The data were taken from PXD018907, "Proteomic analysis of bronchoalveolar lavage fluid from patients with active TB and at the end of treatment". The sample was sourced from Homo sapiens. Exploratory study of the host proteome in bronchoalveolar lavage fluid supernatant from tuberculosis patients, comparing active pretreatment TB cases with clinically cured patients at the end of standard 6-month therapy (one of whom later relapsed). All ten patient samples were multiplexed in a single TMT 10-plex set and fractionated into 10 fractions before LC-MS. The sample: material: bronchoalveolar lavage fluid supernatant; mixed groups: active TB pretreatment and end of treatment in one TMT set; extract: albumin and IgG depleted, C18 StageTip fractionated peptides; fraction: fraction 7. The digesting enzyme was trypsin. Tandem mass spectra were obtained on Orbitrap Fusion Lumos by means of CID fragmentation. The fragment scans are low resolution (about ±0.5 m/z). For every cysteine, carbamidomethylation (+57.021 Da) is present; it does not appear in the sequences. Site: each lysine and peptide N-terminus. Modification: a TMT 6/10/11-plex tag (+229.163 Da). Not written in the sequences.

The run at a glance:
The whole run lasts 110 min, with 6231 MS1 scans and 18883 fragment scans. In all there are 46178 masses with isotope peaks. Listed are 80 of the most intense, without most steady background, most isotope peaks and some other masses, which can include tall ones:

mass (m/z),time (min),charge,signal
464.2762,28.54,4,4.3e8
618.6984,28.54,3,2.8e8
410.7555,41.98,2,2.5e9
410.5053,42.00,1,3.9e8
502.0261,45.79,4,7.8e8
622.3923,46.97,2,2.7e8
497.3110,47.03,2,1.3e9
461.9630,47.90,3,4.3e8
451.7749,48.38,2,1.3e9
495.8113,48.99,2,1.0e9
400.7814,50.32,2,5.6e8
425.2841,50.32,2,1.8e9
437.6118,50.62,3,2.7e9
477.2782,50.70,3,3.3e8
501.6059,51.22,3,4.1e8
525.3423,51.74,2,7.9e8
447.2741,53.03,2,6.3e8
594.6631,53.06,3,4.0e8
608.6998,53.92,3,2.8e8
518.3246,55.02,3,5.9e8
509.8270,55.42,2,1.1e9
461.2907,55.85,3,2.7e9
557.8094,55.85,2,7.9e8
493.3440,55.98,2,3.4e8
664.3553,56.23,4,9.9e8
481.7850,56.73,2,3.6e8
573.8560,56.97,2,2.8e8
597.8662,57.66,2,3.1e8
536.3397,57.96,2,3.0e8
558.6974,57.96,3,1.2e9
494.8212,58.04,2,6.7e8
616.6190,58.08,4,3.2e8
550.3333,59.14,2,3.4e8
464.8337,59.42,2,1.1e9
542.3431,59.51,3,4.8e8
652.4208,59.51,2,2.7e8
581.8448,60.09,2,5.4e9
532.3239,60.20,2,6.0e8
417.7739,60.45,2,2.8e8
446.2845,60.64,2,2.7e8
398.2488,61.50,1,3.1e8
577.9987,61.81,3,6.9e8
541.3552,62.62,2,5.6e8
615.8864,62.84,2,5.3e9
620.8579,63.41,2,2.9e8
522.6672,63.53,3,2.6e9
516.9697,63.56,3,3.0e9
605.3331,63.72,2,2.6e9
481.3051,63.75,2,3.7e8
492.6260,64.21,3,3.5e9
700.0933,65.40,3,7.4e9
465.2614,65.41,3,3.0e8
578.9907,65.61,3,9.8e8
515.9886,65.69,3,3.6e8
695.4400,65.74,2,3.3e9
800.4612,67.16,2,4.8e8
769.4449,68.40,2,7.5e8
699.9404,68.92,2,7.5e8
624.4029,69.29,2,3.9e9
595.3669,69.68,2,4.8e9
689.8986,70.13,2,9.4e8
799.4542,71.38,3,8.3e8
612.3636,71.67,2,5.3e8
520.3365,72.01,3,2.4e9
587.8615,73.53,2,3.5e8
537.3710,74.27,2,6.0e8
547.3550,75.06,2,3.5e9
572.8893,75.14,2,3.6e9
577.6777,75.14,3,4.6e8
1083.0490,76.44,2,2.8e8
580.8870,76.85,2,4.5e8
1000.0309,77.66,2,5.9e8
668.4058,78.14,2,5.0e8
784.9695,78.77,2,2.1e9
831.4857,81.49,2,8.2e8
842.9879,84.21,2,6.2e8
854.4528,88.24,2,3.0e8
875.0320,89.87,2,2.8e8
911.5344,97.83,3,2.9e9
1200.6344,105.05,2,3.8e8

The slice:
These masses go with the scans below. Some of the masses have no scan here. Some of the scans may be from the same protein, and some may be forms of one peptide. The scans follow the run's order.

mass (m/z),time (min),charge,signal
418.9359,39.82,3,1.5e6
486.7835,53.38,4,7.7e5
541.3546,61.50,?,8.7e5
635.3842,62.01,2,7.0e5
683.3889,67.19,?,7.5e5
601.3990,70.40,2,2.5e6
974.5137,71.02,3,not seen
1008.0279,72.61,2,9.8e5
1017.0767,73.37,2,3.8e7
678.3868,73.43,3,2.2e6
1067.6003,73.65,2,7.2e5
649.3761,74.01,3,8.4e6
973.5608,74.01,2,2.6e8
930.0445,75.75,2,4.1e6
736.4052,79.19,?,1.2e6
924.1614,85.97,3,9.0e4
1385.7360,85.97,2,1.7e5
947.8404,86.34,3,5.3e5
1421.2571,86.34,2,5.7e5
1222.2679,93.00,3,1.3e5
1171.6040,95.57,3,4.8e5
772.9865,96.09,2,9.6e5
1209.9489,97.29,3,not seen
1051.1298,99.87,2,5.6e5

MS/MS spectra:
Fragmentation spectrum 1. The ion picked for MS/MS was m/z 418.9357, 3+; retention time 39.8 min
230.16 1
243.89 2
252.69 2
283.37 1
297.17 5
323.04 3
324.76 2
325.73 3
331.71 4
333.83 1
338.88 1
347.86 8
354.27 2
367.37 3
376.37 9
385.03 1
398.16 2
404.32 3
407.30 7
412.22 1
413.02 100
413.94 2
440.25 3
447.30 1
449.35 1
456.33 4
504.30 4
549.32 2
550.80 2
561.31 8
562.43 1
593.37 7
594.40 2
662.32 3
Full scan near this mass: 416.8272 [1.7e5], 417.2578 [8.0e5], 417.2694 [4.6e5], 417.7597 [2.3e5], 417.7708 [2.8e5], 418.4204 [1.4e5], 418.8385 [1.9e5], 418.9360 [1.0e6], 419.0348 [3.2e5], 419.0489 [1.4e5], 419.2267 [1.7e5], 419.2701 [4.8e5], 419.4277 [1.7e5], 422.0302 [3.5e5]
Peptide call: LLHTGQK - 95%
Peak annotations: b3++ (297.17), y4++ (331.71), b4++ (347.86), b5++ or y1+ (376.37), precursor-H2O+++ (413.02), b6++ (440.25), b2+ (456.33), y2+ (504.30), y3+ (561.31), y3+ iso1 (562.43), b3+ (593.37), b3+ iso1 (594.40), y4+ (662.32)

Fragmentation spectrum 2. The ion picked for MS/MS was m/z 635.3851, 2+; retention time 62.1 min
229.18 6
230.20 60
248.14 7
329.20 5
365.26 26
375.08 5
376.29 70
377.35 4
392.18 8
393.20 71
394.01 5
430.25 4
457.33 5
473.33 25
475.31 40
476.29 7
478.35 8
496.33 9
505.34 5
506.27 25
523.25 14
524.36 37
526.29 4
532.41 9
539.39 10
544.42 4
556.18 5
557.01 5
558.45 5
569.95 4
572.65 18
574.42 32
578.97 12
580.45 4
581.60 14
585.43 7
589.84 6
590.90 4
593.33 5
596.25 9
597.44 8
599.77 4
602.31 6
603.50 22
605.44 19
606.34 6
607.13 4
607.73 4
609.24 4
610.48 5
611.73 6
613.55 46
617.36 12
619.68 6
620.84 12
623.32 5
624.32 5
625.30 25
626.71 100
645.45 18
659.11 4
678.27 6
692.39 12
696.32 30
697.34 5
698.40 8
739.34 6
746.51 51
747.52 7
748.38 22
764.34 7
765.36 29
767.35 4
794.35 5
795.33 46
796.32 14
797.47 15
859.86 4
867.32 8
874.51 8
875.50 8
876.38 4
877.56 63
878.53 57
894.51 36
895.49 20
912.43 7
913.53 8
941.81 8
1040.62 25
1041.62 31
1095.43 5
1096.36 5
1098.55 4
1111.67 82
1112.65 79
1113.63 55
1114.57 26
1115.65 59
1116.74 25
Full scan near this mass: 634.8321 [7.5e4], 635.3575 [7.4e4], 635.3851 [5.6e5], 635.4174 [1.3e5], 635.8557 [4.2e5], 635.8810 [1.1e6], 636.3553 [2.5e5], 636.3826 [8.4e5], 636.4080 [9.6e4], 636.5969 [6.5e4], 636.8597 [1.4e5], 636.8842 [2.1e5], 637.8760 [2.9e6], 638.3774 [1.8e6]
Peptide call: YMTAVVK - 99%
Peak annotations: a1+ (365.26), y1+ (376.29), y1+ iso1 (377.35), b1+ (393.20), b1+ iso1 (394.01), y2-H2O+ (457.33), y2+ (475.31), y2+ iso1 (476.29), a2+ (496.33), b2-H2O+ (506.27), b2+ (524.36), y3+ (574.42), b3+ (625.30), precursor-H2O++ (626.71), y4+ (645.45), b4-H2O+ (678.27), b4+ (696.32), b4+ iso1 (697.34), y5+ (746.51), y5+ iso1 (747.52), b5+ (795.33), b5+ iso1 (796.32), y6+ (877.56), b6+ (894.51), b6+ iso1 (895.49)

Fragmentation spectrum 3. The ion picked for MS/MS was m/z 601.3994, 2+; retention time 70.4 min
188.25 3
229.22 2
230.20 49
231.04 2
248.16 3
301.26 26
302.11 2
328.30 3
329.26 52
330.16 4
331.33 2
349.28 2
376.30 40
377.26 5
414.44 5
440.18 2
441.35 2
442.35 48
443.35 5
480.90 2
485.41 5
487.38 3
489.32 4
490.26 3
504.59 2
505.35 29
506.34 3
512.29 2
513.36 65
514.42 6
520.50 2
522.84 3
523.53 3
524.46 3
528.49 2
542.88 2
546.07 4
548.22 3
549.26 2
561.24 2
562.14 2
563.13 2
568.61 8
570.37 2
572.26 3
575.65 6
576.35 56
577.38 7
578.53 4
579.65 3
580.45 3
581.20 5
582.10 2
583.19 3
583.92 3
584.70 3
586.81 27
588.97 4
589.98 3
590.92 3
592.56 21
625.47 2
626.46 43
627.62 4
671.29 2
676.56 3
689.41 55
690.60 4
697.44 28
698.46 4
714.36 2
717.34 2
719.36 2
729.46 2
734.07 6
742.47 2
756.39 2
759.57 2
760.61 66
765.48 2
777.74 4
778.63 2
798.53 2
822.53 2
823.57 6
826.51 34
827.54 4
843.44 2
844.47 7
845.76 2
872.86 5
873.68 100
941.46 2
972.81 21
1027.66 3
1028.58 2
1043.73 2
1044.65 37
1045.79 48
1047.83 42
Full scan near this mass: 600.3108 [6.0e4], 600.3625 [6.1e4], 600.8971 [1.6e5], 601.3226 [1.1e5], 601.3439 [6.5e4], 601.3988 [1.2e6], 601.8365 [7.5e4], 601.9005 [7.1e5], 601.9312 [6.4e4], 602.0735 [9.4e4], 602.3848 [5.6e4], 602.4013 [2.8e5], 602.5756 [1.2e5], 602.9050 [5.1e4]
Peptide call: VLALAEK - 99%
Peak annotations: a1+ (301.26), b1+ (329.26), y1+ (376.30), y1+ iso1 (377.26), a2+ (414.44), b2+ (442.35), b2+ iso1 (443.35), a3+ (485.41), y2-H2O+ (487.38), y2+ (505.35), y2+ iso1 (506.34), b3+ (513.36), b3+ iso1 (514.42), y3+ (576.35), y3+ iso1 (577.38), precursor-H2O++ (592.56), b4+ (626.46), b4+ iso1 (627.62), y4+ (689.41), y4+ iso1 (690.60), b5+ (697.44), b5+ iso1 (698.46), y5+ (760.61), a6+ (798.53), b6+ (826.51), b6+ iso1 (827.54), y6+ (873.68)

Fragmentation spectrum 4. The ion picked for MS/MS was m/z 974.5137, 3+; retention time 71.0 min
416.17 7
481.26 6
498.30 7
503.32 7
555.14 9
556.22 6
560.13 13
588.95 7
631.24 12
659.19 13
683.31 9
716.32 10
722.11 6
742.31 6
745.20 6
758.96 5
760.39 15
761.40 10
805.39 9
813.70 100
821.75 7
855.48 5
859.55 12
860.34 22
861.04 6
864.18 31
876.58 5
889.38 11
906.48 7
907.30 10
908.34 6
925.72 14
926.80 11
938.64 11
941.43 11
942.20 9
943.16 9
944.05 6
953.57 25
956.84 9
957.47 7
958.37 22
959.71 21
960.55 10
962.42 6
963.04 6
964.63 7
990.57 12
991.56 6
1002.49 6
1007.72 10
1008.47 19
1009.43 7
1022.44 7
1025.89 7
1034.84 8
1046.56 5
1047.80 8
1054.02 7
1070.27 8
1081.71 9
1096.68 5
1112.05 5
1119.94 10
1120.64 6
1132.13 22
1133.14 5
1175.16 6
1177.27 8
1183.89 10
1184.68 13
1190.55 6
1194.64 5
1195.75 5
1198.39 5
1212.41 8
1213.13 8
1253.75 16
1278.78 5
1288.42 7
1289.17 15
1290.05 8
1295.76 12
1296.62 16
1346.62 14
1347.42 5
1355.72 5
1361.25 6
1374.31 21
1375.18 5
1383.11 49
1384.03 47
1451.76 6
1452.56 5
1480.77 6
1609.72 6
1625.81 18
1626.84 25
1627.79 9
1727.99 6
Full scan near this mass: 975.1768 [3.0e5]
Peptide call: DASGVTFTWTPSSGKSAVQ[Deamidated]GPPER - 80%; DASGVTFTWTPSSGKSAVQGPPER with an M+1 precursor - 5%
Peak annotations (first sequence): b2+ (416.17), y4+ (498.30), b3+ (503.32), y5+ (555.14), b4+ (560.13), b5+ (659.19), b6-H2O+ (742.31), b6+ (760.39), y14-NH3++ or y14-H2O++ (805.39), y14++ (813.70), y15++ (864.18), b7-H2O+ (889.38), b7+ (907.30), b7+ iso1 (908.34), y9+ (941.43), y16++ (957.47), b8+ (1008.47), b8+ iso1 (1009.43), y18++ (1081.71), b18++ (1119.94), y19++ (1132.13), b19++ (1183.89), b9+ (1194.64), b20++ (1212.41), y22++ (1253.75), y23++ (1289.17), b10+ (1295.76), y11+ (1355.72), b23++ (1374.31), y14+ (1626.84), y14+ iso1 (1627.79), y15+ (1727.99)

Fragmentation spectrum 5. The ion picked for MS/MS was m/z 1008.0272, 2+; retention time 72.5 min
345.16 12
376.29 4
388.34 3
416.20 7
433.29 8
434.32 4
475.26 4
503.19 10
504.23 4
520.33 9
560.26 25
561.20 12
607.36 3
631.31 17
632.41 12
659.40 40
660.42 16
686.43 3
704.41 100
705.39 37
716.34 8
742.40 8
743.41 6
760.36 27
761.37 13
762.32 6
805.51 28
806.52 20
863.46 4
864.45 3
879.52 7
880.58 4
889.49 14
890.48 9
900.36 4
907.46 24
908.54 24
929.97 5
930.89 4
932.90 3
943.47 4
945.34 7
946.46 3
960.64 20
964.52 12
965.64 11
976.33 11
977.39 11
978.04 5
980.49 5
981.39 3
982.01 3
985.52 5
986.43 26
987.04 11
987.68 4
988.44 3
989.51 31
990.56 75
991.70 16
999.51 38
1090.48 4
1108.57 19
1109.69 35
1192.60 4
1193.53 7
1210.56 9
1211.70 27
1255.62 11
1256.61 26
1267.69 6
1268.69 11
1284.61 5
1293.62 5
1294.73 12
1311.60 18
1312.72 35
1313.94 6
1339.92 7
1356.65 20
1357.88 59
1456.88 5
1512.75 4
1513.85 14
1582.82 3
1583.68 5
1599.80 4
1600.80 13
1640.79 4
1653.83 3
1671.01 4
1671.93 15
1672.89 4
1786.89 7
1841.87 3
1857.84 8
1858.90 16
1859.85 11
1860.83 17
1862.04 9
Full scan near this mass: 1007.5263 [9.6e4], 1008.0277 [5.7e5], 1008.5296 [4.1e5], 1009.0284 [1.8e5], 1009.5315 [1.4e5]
Peptide call: DASGVTFTW[Oxidation]TPSSGK - 75%; anything else - 25%
Peak annotations: b1+ (345.16), y1+ (376.29), a2+ (388.34), b2+ (416.20), y2+ (433.29), a3+ (475.26), b3+ (503.19), y3+ (520.33), b4+ (560.26), b4+ iso1 (561.20), y4+ (607.36), a5+ (631.31), b5+ (659.40), b5+ iso1 (660.42), y5-H2O+ (686.43), y5+ (704.41), y5+ iso1 (705.39), b6-H2O+ (742.40), b6+ (760.36), b6+ iso1 (761.37), y6+ (805.51), a7+ (879.52), b7-H2O+ (889.49), b7-H2O+ iso1 (890.48), b7+ (907.46), a8+ (980.49), y7-H2O+ (989.51), b8-H2O+ or y7-NH3+ (990.56), y8-H2O+ (1090.48), y8+ (1108.57), b9-H2O+ (1192.60), b9-NH3+ (1193.53), b9+ (1210.56), y9+ (1255.62), b10-H2O+ (1293.62), b10+ (1311.60), y10+ (1356.65), y12+ (1512.75), y13+ (1599.80), y14-NH3+ (1653.83)

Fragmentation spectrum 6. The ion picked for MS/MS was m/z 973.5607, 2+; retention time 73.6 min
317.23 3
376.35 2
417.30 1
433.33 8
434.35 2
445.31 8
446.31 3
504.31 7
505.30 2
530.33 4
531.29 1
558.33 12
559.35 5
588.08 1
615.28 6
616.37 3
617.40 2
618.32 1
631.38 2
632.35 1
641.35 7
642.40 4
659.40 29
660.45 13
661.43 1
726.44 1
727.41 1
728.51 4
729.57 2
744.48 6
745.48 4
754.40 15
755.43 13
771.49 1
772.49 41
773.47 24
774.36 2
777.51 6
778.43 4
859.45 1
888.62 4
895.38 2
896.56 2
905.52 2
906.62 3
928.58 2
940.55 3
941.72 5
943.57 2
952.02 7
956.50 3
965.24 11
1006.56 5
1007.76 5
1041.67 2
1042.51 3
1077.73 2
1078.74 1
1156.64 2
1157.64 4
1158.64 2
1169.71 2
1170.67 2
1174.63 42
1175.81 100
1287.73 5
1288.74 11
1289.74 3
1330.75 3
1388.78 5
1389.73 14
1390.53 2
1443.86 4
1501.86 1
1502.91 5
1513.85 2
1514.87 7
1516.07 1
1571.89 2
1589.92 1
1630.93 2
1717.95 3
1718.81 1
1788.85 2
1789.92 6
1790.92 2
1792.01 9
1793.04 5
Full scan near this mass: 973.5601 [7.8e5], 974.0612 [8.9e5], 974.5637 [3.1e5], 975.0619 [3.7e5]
Peptide call: SQLTLPATQCLAGK - 99%
Peak annotations: b1+ (317.23), y1+ (376.35), a2+ (417.30), y2+ (433.33), y2+ iso1 (434.35), b2+ (445.31), b2+ iso1 (446.31), y3+ (504.31), y3+ iso1 (505.30), a3+ (530.33), b3+ (558.33), b3+ iso1 (559.35), a4+ (631.38), b4-H2O+ (641.35), b4+ (659.40), b4+ iso1 (660.45), a5+ (744.48), b5-H2O+ (754.40), b5+ (772.49), b5+ iso1 (773.47), y5+ (777.51), y6+ (905.52), b7+ (940.55), y7+ (1006.56), y8+ (1077.73), y8+ iso1 (1078.74), y9-H2O+ (1156.64), y9-NH3+ (1157.64), y9-NH3+ iso1 (1158.64), b9+ (1169.71), y9+ (1174.63), y10+ (1287.73), y11+ (1388.78), b12+ (1513.85)

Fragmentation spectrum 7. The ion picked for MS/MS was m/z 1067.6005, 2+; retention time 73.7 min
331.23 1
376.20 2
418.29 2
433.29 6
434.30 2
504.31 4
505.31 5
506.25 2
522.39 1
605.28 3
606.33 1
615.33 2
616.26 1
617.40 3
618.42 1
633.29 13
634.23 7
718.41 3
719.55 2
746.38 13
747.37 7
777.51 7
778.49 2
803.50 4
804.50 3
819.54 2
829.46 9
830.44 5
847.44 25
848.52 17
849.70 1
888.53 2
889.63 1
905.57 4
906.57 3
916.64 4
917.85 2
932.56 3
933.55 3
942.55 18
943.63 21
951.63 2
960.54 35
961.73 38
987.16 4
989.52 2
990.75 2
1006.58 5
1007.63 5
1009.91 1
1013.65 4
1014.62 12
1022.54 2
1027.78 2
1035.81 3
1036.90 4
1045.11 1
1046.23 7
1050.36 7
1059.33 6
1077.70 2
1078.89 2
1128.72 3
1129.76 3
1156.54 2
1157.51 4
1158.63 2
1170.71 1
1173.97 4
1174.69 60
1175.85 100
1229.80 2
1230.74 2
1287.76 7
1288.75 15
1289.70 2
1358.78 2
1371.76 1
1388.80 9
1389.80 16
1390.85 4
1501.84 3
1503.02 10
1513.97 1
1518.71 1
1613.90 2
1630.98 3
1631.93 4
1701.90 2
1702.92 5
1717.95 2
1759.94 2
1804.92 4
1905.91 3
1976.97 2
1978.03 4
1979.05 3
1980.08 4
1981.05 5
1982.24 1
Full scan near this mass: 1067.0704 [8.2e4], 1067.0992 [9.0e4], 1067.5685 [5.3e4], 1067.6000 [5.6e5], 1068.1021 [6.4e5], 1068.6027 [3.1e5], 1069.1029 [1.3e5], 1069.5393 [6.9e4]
Relative to scan 6, this peptide measures about 188.08 Da heavier. The peaks in common include scan 6's y3+, y5+, y6+, y7+, y8+, y9+, y10+ and y11+. Shifted by that mass: that scan's b1+ to 505.31 (b3+ here), b2+ to 633.29 (b4+ here), b3+ to 746.38 (b5+ here), b4+ to 847.44 (b6+ here), b5+ to 960.54 (b7+ here).
Peptide call: TSSQLTLPATQCLAGK - 99%
Peak annotations: b1+ (331.23), y1+ (376.20), b2+ (418.29), y2+ (433.29), y2+ iso1 (434.30), y3+ (504.31), b3+ (505.31), b3+ iso1 (506.25), a4+ (605.28), b4-H2O+ (615.33), y4+ (617.40), y4+ iso1 (618.42), b4+ (633.29), b4+ iso1 (634.23), a5+ (718.41), b5+ (746.38), b5+ iso1 (747.37), y5+ (777.51), y5+ iso1 (778.49), b6-H2O+ (829.46), b6+ (847.44), b6+ iso1 (848.52), y6-NH3+ (888.53), y6-NH3+ iso1 (889.63), y6+ (905.57), a7+ (932.56), b7-H2O+ (942.55), b7-NH3+ (943.63), b7+ (960.54), y7+ (1006.58), y8+ (1077.70), b9+ (1128.72), y9-NH3+ (1157.51), y9-NH3+ iso1 (1158.63), y9+ (1174.69), y10+ (1287.76), y11+ (1388.80), y12+ (1501.84), b13+ (1630.98), b13+ iso1 (1631.93), b14+ (1701.90)

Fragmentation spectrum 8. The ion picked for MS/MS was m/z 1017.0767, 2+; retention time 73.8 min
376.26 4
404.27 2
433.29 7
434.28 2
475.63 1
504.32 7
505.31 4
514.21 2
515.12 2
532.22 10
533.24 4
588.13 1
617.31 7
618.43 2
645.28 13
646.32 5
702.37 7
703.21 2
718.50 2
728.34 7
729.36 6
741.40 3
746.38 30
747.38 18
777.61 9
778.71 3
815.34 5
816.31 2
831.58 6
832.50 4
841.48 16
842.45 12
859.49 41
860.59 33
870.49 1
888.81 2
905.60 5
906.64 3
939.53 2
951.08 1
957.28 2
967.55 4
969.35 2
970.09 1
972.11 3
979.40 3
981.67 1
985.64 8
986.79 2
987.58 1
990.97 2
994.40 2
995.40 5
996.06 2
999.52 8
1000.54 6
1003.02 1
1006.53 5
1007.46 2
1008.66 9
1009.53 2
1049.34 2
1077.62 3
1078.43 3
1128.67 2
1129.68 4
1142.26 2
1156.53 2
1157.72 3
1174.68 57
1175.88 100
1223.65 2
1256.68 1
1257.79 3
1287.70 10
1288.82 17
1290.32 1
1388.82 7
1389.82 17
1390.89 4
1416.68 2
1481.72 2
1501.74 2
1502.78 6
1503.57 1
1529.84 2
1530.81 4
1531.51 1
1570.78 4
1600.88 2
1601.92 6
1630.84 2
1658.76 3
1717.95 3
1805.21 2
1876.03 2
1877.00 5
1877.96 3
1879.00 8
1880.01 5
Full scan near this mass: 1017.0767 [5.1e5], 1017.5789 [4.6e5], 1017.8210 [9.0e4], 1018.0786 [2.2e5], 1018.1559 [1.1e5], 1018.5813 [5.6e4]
Against scan 6, this peptide measures about 87.03 Da heavier. Shared peaks include scan 6's y2+, y5+, y6+, y7+, y8+, y9+ and y10+. Shifted by that mass: scan 6's b2+ to 532.22 (b3+ here), b3+ to 645.28 (b4+ here), b4+ to 746.38 (b5+ here), b5+ to 859.49 (b6+ here), b9+ to 1256.68 (b10+ here).
Peptide call: SSQLTLPATQCLAGK - 99%
Peak annotations: y2+ (433.29), y2+ iso1 (434.28), b3-NH3+ (515.12), b3+ (532.22), b3+ iso1 (533.24), b4+ (645.28), b4+ iso1 (646.32), b5-H2O+ (728.34), b5+ (746.38), b5+ iso1 (747.38), y5+ (777.61), y5+ iso1 (778.71), a6+ (831.58), b6-H2O+ (841.48), b6+ (859.49), y6+ (905.60), y6+ iso1 (906.64), b7-NH3+ (939.53), y7+ (1006.53), y7+ iso1 (1007.46), y8+ (1077.62), b9+ (1128.67), y9-H2O+ (1156.53), y9-NH3+ (1157.72), y9+ (1174.68), b10+ (1256.68), y10+ (1287.70), b11+ (1416.68), b12+ (1529.84), b13+ (1600.88)

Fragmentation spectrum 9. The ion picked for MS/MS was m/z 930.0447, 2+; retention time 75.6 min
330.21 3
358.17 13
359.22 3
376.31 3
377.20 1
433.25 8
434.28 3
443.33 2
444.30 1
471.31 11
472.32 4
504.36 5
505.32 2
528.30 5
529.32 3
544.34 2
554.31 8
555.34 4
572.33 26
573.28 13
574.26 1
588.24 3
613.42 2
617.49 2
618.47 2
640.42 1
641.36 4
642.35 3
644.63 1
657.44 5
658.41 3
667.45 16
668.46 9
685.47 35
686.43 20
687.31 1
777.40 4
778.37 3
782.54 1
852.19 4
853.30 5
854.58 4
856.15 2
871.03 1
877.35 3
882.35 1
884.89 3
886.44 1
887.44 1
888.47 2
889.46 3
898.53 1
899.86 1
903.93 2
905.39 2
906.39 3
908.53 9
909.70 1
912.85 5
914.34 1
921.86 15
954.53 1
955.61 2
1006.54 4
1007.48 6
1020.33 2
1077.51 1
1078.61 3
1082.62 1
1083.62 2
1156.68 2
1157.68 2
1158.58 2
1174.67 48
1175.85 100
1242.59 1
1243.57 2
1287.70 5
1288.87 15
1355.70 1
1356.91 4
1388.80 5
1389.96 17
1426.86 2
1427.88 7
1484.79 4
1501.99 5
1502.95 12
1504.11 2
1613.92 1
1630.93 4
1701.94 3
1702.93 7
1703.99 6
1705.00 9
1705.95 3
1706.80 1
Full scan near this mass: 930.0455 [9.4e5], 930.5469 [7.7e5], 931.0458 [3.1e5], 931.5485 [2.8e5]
Relative to scan 6, this peptide measures about 87.03 Da lighter. The peaks in common include scan 6's y1+, y2+, y3+, y5+, y7+, y9+, y10+ and y11+. Moved by the same mass: that scan's b2+ to 358.17 (b1+ here), b3+ to 471.31 (b2+ here), b4+ to 572.33 (b3+ here), b5+ to 685.47 (b4+ here), b9+ to 1082.62 (b8+ here).
Peptide call: QLTLPATQCLAGK - 99%
Peak annotations: a1+ (330.21), b1+ (358.17), y1+ (376.31), y2+ (433.25), y2+ iso1 (434.28), a2+ (443.33), b2+ (471.31), b2+ iso1 (472.32), y3+ (504.36), b3-H2O+ (554.31), b3+ (572.33), b3+ iso1 (573.28), y4+ (617.49), a4+ (657.44), b4-H2O+ (667.45), b4+ (685.47), b4+ iso1 (686.43), y5+ (777.40), precursor-NH3++ (921.86), b7+ (954.53), y7+ (1006.54), b8+ (1082.62), y9-NH3+ (1157.68), y9-NH3+ iso1 (1158.58), y9+ (1174.67), y10+ (1287.70), b10+ (1355.70), y11+ (1388.80), y12-NH3+ (1484.79), y12+ (1501.99)

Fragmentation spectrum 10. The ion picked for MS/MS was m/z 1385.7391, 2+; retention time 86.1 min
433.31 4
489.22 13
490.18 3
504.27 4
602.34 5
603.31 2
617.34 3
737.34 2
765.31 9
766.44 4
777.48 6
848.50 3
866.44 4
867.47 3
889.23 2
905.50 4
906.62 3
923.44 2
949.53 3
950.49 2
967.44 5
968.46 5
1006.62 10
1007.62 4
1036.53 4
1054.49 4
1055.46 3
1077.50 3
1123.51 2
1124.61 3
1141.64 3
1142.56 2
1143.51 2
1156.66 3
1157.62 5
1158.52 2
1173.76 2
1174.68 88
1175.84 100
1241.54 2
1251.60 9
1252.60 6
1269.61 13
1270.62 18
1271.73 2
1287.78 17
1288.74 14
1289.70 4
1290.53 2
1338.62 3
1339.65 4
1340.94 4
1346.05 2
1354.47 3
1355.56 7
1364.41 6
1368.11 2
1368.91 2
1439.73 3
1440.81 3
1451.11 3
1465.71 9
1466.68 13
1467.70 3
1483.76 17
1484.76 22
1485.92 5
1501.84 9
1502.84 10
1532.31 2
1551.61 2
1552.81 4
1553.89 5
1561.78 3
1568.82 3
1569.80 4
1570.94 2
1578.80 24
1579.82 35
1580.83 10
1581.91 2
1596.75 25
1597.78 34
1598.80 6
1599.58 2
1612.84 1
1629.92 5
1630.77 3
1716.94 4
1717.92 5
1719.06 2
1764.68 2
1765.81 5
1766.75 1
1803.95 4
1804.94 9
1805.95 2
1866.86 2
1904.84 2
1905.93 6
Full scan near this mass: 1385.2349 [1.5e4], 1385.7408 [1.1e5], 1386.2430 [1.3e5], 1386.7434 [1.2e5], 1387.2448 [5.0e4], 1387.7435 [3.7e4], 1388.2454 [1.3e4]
Against scan 7, this peptide measures about 636.28 Da heavier. Recurring here: scan 7's y4+, y5+, y6+, y7+, y8+, y9+, y10+ and y12+. Shifted by that mass: scan 7's b1+ to 967.44 (b7+ here), b2+ to 1054.49 (b8+ here), b4+ to 1269.61 (b10+ here), b6+ to 1483.76 (b12+ here), b7+ to 1596.75 (b13+ here).
Peptide call: SGDLYTTSSQLTLPATQCLAGK - 99%
Peak annotations: y2+ (433.31), b3+ (489.22), b3+ iso1 (490.18), y3+ (504.27), b4+ (602.34), b4+ iso1 (603.31), y4+ (617.34), a5+ (737.34), b5+ (765.31), b5+ iso1 (766.44), y5+ (777.48), b6-H2O+ (848.50), b6+ (866.44), b6+ iso1 (867.47), y6+ (905.50), b7-H2O+ (949.53), b7+ (967.44), y7+ (1006.62), y7+ iso1 (1007.62), b8-H2O+ (1036.53), b8+ (1054.49), b8+ iso1 (1055.46), y8+ (1077.50), b9-H2O+ (1123.51), y9-H2O+ (1156.66), y9-NH3+ (1157.62), y9-NH3+ iso1 (1158.52), y9+ (1174.68), a10+ (1241.54), b10-H2O+ (1251.60), b10+ (1269.61), y10-NH3+ (1270.62), y10-NH3+ iso1 (1271.73), y10+ (1287.78), y10+ iso1 (1288.74), b12-H2O+ (1465.71), b12-NH3+ (1466.68), b12-NH3+ iso1 (1467.70), b12+ (1483.76), y12-NH3+ (1484.76), y12-NH3+ iso1 (1485.92), y12+ (1501.84), y12+ iso1 (1502.84), a13+ (1568.82), b13-H2O+ (1578.80), b13-NH3+ (1579.82), b13-NH3+ iso1 (1580.83), b13+ (1596.75), y13-NH3+ (1612.84), y13+ (1629.92), y13+ iso1 (1630.77), y14+ (1716.94), y14+ iso1 (1717.92), y15+ (1803.95)

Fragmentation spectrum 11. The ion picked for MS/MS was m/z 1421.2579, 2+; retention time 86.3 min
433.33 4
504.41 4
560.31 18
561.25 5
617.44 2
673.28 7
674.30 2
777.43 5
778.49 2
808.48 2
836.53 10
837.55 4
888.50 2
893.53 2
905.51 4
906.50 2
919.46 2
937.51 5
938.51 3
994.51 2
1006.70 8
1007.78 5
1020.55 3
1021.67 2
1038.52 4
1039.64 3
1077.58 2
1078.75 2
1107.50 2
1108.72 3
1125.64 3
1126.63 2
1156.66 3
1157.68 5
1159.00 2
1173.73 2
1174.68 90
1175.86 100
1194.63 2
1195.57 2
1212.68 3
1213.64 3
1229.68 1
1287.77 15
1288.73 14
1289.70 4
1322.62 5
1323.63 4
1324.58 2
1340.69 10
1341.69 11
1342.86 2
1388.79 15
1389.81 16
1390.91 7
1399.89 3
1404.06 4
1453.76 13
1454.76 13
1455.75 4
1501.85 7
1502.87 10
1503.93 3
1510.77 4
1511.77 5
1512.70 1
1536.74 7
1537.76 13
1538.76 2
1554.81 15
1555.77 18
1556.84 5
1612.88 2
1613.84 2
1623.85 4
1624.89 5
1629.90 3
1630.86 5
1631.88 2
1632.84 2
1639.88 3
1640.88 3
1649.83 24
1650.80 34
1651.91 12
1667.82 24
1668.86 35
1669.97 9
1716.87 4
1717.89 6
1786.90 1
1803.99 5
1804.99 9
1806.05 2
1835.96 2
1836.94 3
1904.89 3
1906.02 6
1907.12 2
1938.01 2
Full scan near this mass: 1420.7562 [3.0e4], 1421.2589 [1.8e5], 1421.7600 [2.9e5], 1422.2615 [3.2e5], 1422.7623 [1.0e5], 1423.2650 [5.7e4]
Against scan 10, this peptide measures about 71.04 Da heavier. Shared peaks include scan 10's y6+, y7+, y8+, y9+, y10+, y12+, y13+ and y15+. Moved by the same mass: scan 10's b3+ to 560.31 (b4+ here), b4+ to 673.28 (b5+ here), b5+ to 836.53 (b6+ here), b6+ to 937.51 (b7+ here), b7+ to 1038.52 (b8+ here).
Peptide call: ASGDLYTTSSQLTLPATQCLAGK - 99%
Peak annotations: y2+ (433.33), y3+ (504.41), b4+ (560.31), b4+ iso1 (561.25), y4+ (617.44), b5+ (673.28), b5+ iso1 (674.30), y5+ (777.43), y5+ iso1 (778.49), a6+ (808.48), b6+ (836.53), b6+ iso1 (837.55), y6-NH3+ (888.50), y6+ (905.51), y6+ iso1 (906.50), b7-H2O+ (919.46), b7+ (937.51), b7+ iso1 (938.51), y7+ (1006.70), y7+ iso1 (1007.78), b8-H2O+ (1020.55), b8-H2O+ iso1 (1021.67), b8+ (1038.52), b8+ iso1 (1039.64), y8+ (1077.58), b9-H2O+ (1107.50), b9+ (1125.64), b9+ iso1 (1126.63), y9-H2O+ (1156.66), y9-NH3+ (1157.68), y9+ (1174.68), b10-H2O+ (1194.63), b10+ (1212.68), y10+ (1287.77), y10+ iso1 (1288.73), b11-H2O+ (1322.62), b11+ (1340.69), y11+ (1388.79), y11+ iso1 (1389.81), b12+ (1453.76), b12+ iso1 (1454.76), y12+ (1501.85), b13-H2O+ (1536.74), b13-NH3+ (1537.76), b13-NH3+ iso1 (1538.76), b13+ (1554.81), b13+ iso1 (1555.77), y13-NH3+ (1612.88), y13-NH3+ iso1 (1613.84), y13+ (1629.90), a14+ (1639.88), b14-H2O+ (1649.83), b14-NH3+ (1650.80), b14-NH3+ iso1 (1651.91), b14+ (1667.82), y15+ (1803.99), b16+ (1835.96)

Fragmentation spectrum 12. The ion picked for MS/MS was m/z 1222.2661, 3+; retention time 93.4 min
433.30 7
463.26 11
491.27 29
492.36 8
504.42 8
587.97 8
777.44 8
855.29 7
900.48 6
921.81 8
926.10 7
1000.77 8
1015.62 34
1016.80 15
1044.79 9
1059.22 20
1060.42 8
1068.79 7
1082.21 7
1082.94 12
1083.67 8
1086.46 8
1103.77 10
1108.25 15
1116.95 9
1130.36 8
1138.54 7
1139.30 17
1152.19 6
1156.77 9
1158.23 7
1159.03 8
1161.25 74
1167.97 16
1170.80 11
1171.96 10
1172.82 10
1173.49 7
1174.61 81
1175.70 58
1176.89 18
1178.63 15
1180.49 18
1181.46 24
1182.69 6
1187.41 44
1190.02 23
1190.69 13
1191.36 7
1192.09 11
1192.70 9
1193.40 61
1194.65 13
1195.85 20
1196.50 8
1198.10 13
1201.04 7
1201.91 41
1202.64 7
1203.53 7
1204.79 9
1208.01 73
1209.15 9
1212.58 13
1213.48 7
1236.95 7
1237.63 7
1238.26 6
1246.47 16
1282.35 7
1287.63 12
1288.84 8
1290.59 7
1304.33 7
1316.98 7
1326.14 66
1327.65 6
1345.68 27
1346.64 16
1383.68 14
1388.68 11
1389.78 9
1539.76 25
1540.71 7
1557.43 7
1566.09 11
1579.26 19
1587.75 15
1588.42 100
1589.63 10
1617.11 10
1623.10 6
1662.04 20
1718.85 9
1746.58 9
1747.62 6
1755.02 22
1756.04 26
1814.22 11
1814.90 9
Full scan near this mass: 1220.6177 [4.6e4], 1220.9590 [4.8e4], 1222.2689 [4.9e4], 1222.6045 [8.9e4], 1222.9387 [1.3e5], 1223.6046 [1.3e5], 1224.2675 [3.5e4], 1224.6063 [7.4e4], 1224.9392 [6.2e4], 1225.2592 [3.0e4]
Peptide call: unknown

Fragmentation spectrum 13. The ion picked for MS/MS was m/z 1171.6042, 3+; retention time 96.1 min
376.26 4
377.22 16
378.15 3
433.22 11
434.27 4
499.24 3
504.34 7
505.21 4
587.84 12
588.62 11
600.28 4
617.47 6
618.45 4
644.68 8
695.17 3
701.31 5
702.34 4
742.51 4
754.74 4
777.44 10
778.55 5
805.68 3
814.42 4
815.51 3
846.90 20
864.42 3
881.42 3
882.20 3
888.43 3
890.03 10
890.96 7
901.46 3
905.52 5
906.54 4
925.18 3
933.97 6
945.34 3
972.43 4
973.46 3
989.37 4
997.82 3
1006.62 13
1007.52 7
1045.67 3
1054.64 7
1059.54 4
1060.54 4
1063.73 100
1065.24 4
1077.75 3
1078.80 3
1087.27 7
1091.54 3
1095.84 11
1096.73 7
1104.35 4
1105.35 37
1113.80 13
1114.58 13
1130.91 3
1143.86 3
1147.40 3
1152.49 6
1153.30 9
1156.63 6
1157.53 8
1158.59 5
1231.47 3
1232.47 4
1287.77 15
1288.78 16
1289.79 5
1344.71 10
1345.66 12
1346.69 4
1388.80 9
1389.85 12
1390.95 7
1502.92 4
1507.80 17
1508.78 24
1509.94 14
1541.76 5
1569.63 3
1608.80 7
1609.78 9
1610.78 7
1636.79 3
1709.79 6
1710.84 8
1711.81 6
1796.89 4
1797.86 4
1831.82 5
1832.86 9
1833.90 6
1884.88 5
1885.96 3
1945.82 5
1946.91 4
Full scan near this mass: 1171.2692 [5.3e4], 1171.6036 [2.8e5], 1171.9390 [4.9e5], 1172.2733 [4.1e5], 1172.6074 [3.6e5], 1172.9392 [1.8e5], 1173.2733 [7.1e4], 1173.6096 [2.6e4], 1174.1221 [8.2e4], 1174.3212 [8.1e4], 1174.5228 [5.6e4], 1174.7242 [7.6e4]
Compared with scan 11, the neutral mass is about 671.29 Da heavier. The peaks in common include scan 11's y3+, y4+, y5+, y6+, y7+, y8+, y10+ and y11+. Shifted by that mass: scan 11's b5+ to 1344.71 (b11+ here), b6+ to 1507.80 (b12+ here), b7+ to 1608.80 (b13+ here), b8+ to 1709.79 (b14+ here), b9+ to 1796.89 (b15+ here).
Peptide call: FPPSQDASGDLYTTSSQLTLPATQCLAGK - 99%
Peak annotations: y1+ (376.26), b1+ (377.22), b1+ iso1 (378.15), y2+ (433.22), y2+ iso1 (434.27), y3+ (504.34), y9++ (587.84), y4+ (617.47), y10++ (644.68), y5+ (777.44), y5+ iso1 (778.55), b14-H2O++ or b14-NH3++ (846.90), b15-H2O++ (890.03), b6+ (901.46), y6+ (905.52), y6+ iso1 (906.54), b7+ (972.43), y7+ (1006.62), y7+ iso1 (1007.52), b8+ (1059.54), b8+ iso1 (1060.54), y8+ (1077.75), b19++ (1113.80), y9-H2O+ (1156.63), y10+ (1287.77), b11+ (1344.71), y11+ (1388.80), b12+ (1507.80), b13+ (1608.80), b13+ iso1 (1609.78), b14+ (1709.79), b14+ iso1 (1710.84), b15+ (1796.89), b15+ iso1 (1797.86)

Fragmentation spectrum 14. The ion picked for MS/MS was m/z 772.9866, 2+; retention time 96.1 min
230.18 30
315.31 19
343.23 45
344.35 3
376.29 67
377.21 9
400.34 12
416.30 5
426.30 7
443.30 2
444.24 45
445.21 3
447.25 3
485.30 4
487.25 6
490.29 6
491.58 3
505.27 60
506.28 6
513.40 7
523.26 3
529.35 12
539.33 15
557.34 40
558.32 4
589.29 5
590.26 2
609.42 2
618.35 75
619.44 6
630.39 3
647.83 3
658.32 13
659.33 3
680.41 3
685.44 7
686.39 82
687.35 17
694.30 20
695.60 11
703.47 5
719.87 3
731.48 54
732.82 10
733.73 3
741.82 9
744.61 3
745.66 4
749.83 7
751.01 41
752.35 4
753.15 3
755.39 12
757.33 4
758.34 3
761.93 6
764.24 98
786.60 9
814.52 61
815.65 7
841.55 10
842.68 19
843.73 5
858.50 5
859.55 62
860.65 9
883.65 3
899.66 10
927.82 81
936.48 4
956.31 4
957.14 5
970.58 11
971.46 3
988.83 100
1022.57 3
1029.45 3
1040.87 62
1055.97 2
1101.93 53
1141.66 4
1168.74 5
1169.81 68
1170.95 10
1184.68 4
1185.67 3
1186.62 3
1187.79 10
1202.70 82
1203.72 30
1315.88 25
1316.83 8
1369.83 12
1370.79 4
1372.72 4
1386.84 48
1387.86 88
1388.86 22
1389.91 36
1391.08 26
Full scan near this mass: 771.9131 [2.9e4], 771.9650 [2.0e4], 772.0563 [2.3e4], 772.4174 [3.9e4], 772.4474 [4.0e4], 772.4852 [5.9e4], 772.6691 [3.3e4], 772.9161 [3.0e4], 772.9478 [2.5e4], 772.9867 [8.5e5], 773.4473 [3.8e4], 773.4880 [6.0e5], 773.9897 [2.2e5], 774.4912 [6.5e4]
Peptide call: LTIEQLLEK - 99%
Peak annotations: a1+ (315.31), b1+ (343.23), y1+ (376.29), y1+ iso1 (377.21), a2+ (416.30), b2-H2O+ (426.30), b2+ (444.24), b2+ iso1 (445.21), y2-H2O+ (487.25), y2+ (505.27), y2+ iso1 (506.28), a3+ (529.35), b3-H2O+ (539.33), b3+ (557.34), b3+ iso1 (558.32), y3+ (618.35), y3+ iso1 (619.44), b4+ (686.39), b4+ iso1 (687.35), y4+ (731.48), precursor-H2O++ (764.24), b5+ (814.52), b5+ iso1 (815.65), y5-H2O+ (841.55), y5+ (859.55), y5+ iso1 (860.65), y6-H2O+ (970.58), y6-H2O+ iso1 (971.46), b7-H2O+ (1022.57), a8+ (1141.66), b8+ (1169.81), b8+ iso1 (1170.95), y8-H2O+ (1184.68), y8+ (1202.70), y8+ iso1 (1203.72)

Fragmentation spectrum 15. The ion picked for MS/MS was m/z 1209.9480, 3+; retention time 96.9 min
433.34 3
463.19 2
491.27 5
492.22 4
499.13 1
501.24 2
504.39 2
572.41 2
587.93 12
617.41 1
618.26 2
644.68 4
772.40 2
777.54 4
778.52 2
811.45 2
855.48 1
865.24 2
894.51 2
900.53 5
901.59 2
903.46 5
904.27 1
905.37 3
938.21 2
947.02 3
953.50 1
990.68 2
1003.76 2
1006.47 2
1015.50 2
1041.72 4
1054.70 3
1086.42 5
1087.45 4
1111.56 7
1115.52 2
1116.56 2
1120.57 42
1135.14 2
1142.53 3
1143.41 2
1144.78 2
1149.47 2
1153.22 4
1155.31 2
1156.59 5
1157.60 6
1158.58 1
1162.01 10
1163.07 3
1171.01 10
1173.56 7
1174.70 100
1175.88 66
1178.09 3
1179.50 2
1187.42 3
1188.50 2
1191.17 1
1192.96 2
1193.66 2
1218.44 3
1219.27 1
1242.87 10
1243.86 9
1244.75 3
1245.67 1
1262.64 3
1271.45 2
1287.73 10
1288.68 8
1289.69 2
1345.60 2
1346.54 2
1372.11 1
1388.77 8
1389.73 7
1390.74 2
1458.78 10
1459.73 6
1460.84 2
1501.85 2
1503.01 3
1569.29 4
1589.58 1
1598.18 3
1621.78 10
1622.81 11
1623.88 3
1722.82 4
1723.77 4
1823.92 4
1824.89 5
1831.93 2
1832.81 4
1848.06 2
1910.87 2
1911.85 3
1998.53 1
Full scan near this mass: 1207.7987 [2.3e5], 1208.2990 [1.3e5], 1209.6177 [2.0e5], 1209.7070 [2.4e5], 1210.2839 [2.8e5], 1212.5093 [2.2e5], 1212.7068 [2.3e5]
Compared with scan 13, this peptide measures about 115.03 Da heavier. Recurring here: that scan's y2+, y3+, y5+, y6+, y7+, y9++, y10+ and y11+. Shifted by that mass, divided by the ion's charge: that scan's b19++ to 1171.01 (b20++ here).
Peptide call: NFPPSQDASGDLYTTSSQ[Deamidated]LTLPATQCLAGK - 85%; anything else - 15%
Peak annotations: y2+ (433.34), b2+ (491.27), y3+ (504.39), y9++ (587.93), y5+ (777.54), y5+ iso1 (778.52), b6+ (900.53), b6+ iso1 (901.59), y6+ (905.37), b16-H2O++ (947.02), y7+ (1006.47), b7+ (1015.50), b8+ (1086.42), b19-H2O++ (1111.56), b19++ (1120.57), y9-NH3+ (1157.60), y9-NH3+ iso1 (1158.58), b20-H2O++ (1162.01), b20++ (1171.01), b9+ (1173.56), y9+ (1174.70), y9+ iso1 (1175.88), y22-H2O++ (1262.64), y10+ (1287.73), y10+ iso1 (1288.68), b11+ (1345.60), b11+ iso1 (1346.54), y11+ (1388.77), y11+ iso1 (1389.73), b12+ (1458.78), b12+ iso1 (1459.73), y28++ (1569.29), b28++ (1598.18), b13+ (1621.78), b13+ iso1 (1622.81), b14+ (1722.82), b14+ iso1 (1723.77), b15+ (1823.92), b15+ iso1 (1824.89), b16+ (1910.87), b16+ iso1 (1911.85)

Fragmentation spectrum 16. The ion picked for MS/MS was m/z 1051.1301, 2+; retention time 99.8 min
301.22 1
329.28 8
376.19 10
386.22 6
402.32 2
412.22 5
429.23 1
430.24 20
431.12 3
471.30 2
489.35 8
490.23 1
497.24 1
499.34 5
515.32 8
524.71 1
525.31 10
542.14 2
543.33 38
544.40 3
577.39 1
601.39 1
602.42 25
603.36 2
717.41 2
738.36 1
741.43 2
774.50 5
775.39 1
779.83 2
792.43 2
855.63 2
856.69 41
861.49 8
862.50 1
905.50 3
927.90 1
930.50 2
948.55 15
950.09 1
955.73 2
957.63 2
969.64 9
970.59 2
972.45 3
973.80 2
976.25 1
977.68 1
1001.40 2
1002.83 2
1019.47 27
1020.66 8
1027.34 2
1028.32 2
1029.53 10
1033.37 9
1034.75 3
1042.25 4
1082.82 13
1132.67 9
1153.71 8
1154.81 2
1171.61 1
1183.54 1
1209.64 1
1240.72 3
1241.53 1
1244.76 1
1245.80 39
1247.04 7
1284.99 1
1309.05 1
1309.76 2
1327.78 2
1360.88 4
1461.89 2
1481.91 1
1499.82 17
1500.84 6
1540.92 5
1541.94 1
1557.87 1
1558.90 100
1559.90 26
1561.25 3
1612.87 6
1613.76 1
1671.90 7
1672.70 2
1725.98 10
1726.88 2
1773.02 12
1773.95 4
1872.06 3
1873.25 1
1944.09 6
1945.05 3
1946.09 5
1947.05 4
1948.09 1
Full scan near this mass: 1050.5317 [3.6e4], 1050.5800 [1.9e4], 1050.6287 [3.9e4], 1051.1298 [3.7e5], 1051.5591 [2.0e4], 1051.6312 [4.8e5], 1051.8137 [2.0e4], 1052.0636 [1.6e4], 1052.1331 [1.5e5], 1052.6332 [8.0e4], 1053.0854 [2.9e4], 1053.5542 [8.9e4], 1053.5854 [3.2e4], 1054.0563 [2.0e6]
Peptide call: VTIPTDLIASSGDIIK - 99%
Peak annotations: b1+ (329.28), y1+ (376.19), a2+ (402.32), b2-H2O+ (412.22), b2+ (430.24), b2+ iso1 (431.12), y2+ (489.35), y2+ iso1 (490.23), a3+ (515.32), b3-H2O+ (525.31), b3+ (543.33), b3+ iso1 (544.40), y3+ (602.42), y3+ iso1 (603.36), y4+ (717.41), b5+ (741.43), y5+ (774.50), y5+ iso1 (775.39), b6+ (856.69), y6+ (861.49), y6+ iso1 (862.50), y7+ (948.55), b7+ (969.64), b7+ iso1 (970.59), y8+ (1019.47), y8+ iso1 (1020.66), precursor-H2O++ (1042.25), b8+ (1082.82), y9+ (1132.67), b9+ (1153.71), b9+ iso1 (1154.81), b10+ (1240.72), b10+ iso1 (1241.53), y10+ (1245.80), b11-H2O+ (1309.76), b11+ (1327.78), y11+ (1360.88), b13+ (1499.82), b13+ iso1 (1500.84), y13-H2O+ (1540.92), y13+ (1558.90), y13+ iso1 (1559.90), b14+ (1612.87), b14+ iso1 (1613.76), y14+ (1671.90), b15+ (1725.98), b15+ iso1 (1726.88), y15+ (1773.02), y15+ iso1 (1773.95)

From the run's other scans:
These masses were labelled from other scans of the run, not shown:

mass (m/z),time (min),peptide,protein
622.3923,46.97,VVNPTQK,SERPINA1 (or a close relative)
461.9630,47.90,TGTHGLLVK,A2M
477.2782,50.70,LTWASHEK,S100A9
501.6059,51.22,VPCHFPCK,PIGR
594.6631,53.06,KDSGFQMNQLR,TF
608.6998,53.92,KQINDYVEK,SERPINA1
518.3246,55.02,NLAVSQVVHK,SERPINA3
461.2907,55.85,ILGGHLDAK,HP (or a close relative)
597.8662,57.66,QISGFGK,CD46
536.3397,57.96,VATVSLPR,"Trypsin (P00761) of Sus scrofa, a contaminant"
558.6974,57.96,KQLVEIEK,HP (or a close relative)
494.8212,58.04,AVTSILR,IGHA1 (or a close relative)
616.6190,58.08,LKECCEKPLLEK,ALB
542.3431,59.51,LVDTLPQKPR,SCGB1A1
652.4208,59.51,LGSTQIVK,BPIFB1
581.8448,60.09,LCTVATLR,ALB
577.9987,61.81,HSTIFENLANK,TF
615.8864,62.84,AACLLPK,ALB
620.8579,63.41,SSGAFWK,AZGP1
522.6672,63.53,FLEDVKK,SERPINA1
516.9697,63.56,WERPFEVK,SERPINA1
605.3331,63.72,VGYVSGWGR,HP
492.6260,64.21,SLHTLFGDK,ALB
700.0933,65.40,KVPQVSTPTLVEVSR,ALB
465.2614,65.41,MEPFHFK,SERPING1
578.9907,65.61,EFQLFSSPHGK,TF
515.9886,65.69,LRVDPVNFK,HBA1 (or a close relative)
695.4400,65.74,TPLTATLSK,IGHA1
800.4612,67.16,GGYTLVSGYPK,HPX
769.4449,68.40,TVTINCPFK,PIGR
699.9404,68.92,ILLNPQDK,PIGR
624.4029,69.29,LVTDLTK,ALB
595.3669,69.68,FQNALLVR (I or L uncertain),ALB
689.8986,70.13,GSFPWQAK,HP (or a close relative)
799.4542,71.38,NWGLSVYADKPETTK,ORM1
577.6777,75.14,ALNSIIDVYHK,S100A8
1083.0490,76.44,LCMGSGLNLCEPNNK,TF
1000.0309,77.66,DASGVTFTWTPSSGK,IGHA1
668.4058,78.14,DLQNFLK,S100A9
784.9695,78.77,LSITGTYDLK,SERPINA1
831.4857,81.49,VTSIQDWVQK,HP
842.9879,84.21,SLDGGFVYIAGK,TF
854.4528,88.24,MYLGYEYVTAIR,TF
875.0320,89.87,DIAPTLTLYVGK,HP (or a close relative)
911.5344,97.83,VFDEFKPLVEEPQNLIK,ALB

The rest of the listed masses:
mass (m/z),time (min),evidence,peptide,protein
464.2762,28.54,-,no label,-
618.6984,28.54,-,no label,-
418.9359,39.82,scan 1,LLHTGQK,AKR1A1 (or a close relative)
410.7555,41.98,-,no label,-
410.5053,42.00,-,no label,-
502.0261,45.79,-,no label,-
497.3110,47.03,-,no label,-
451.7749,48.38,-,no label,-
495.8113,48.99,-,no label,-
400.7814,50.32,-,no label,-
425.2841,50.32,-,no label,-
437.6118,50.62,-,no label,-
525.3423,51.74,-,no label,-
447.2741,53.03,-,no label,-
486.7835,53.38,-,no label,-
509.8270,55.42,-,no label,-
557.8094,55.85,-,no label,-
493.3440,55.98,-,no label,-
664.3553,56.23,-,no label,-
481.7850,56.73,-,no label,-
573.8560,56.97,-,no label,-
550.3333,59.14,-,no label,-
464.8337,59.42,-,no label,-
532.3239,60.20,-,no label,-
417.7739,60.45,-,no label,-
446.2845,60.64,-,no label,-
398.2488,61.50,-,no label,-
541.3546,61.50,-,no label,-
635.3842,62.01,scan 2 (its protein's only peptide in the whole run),YMTAVVK,CYBA (rests on one peptide)
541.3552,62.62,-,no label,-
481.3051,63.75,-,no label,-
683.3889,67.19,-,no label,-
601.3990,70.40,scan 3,VLALAEK,AKR1A1 (or a close relative)
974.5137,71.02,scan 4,DASGVTFTWTPSSGKSAVQ[Deamidated]GPPER (uncertain),IGHA1
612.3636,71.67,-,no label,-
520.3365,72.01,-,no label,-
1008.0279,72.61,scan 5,DASGVTFTW[Oxidation]TPSSGK (uncertain),"IGHA1, if the peptide is right"
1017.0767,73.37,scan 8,SSQLTLPATQCLAGK,IGHA1
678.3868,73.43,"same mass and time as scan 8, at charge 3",SSQLTLPATQCLAGK,IGHA1
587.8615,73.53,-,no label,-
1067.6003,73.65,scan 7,TSSQLTLPATQCLAGK,IGHA1
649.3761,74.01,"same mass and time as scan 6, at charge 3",SQLTLPATQCLAGK,IGHA1
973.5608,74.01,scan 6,SQLTLPATQCLAGK,IGHA1
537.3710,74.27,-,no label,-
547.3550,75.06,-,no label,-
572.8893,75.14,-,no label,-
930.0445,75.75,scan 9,QLTLPATQCLAGK,IGHA1
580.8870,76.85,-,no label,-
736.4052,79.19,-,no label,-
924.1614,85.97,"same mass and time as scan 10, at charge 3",SGDLYTTSSQLTLPATQCLAGK,IGHA1
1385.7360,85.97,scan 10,SGDLYTTSSQLTLPATQCLAGK,IGHA1
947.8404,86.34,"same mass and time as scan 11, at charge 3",ASGDLYTTSSQLTLPATQCLAGK,IGHA1
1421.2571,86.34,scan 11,ASGDLYTTSSQLTLPATQCLAGK,IGHA1
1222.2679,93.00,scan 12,no label,-
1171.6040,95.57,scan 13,FPPSQDASGDLYTTSSQLTLPATQCLAGK,IGHA1
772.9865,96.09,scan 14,LTIEQLLEK,ITIH3
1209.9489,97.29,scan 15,NFPPSQDASGDLYTTSSQ[Deamidated]LTLPATQCLAGK,IGHA1
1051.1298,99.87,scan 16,VTIPTDLIASSGDIIK,DAG1
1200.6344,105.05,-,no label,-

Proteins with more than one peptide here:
- Scans 1 and 3: 2 peptides of Aldo-keto reductase family 1 member A1 (AKR1A1, P14550). These scans cover residues 7-13 and 234-240 of its 325 residues. Each could also come from a close relative.
- Scans 4, 6, 7, 8, 9, 10, 11, 13 and 15: 9 peptides of Immunoglobulin heavy constant alpha 1 (IGHA1, P01876). These scans cover residues 52-81 and 154-177 of its 398 residues. Scan 5 may belong here too.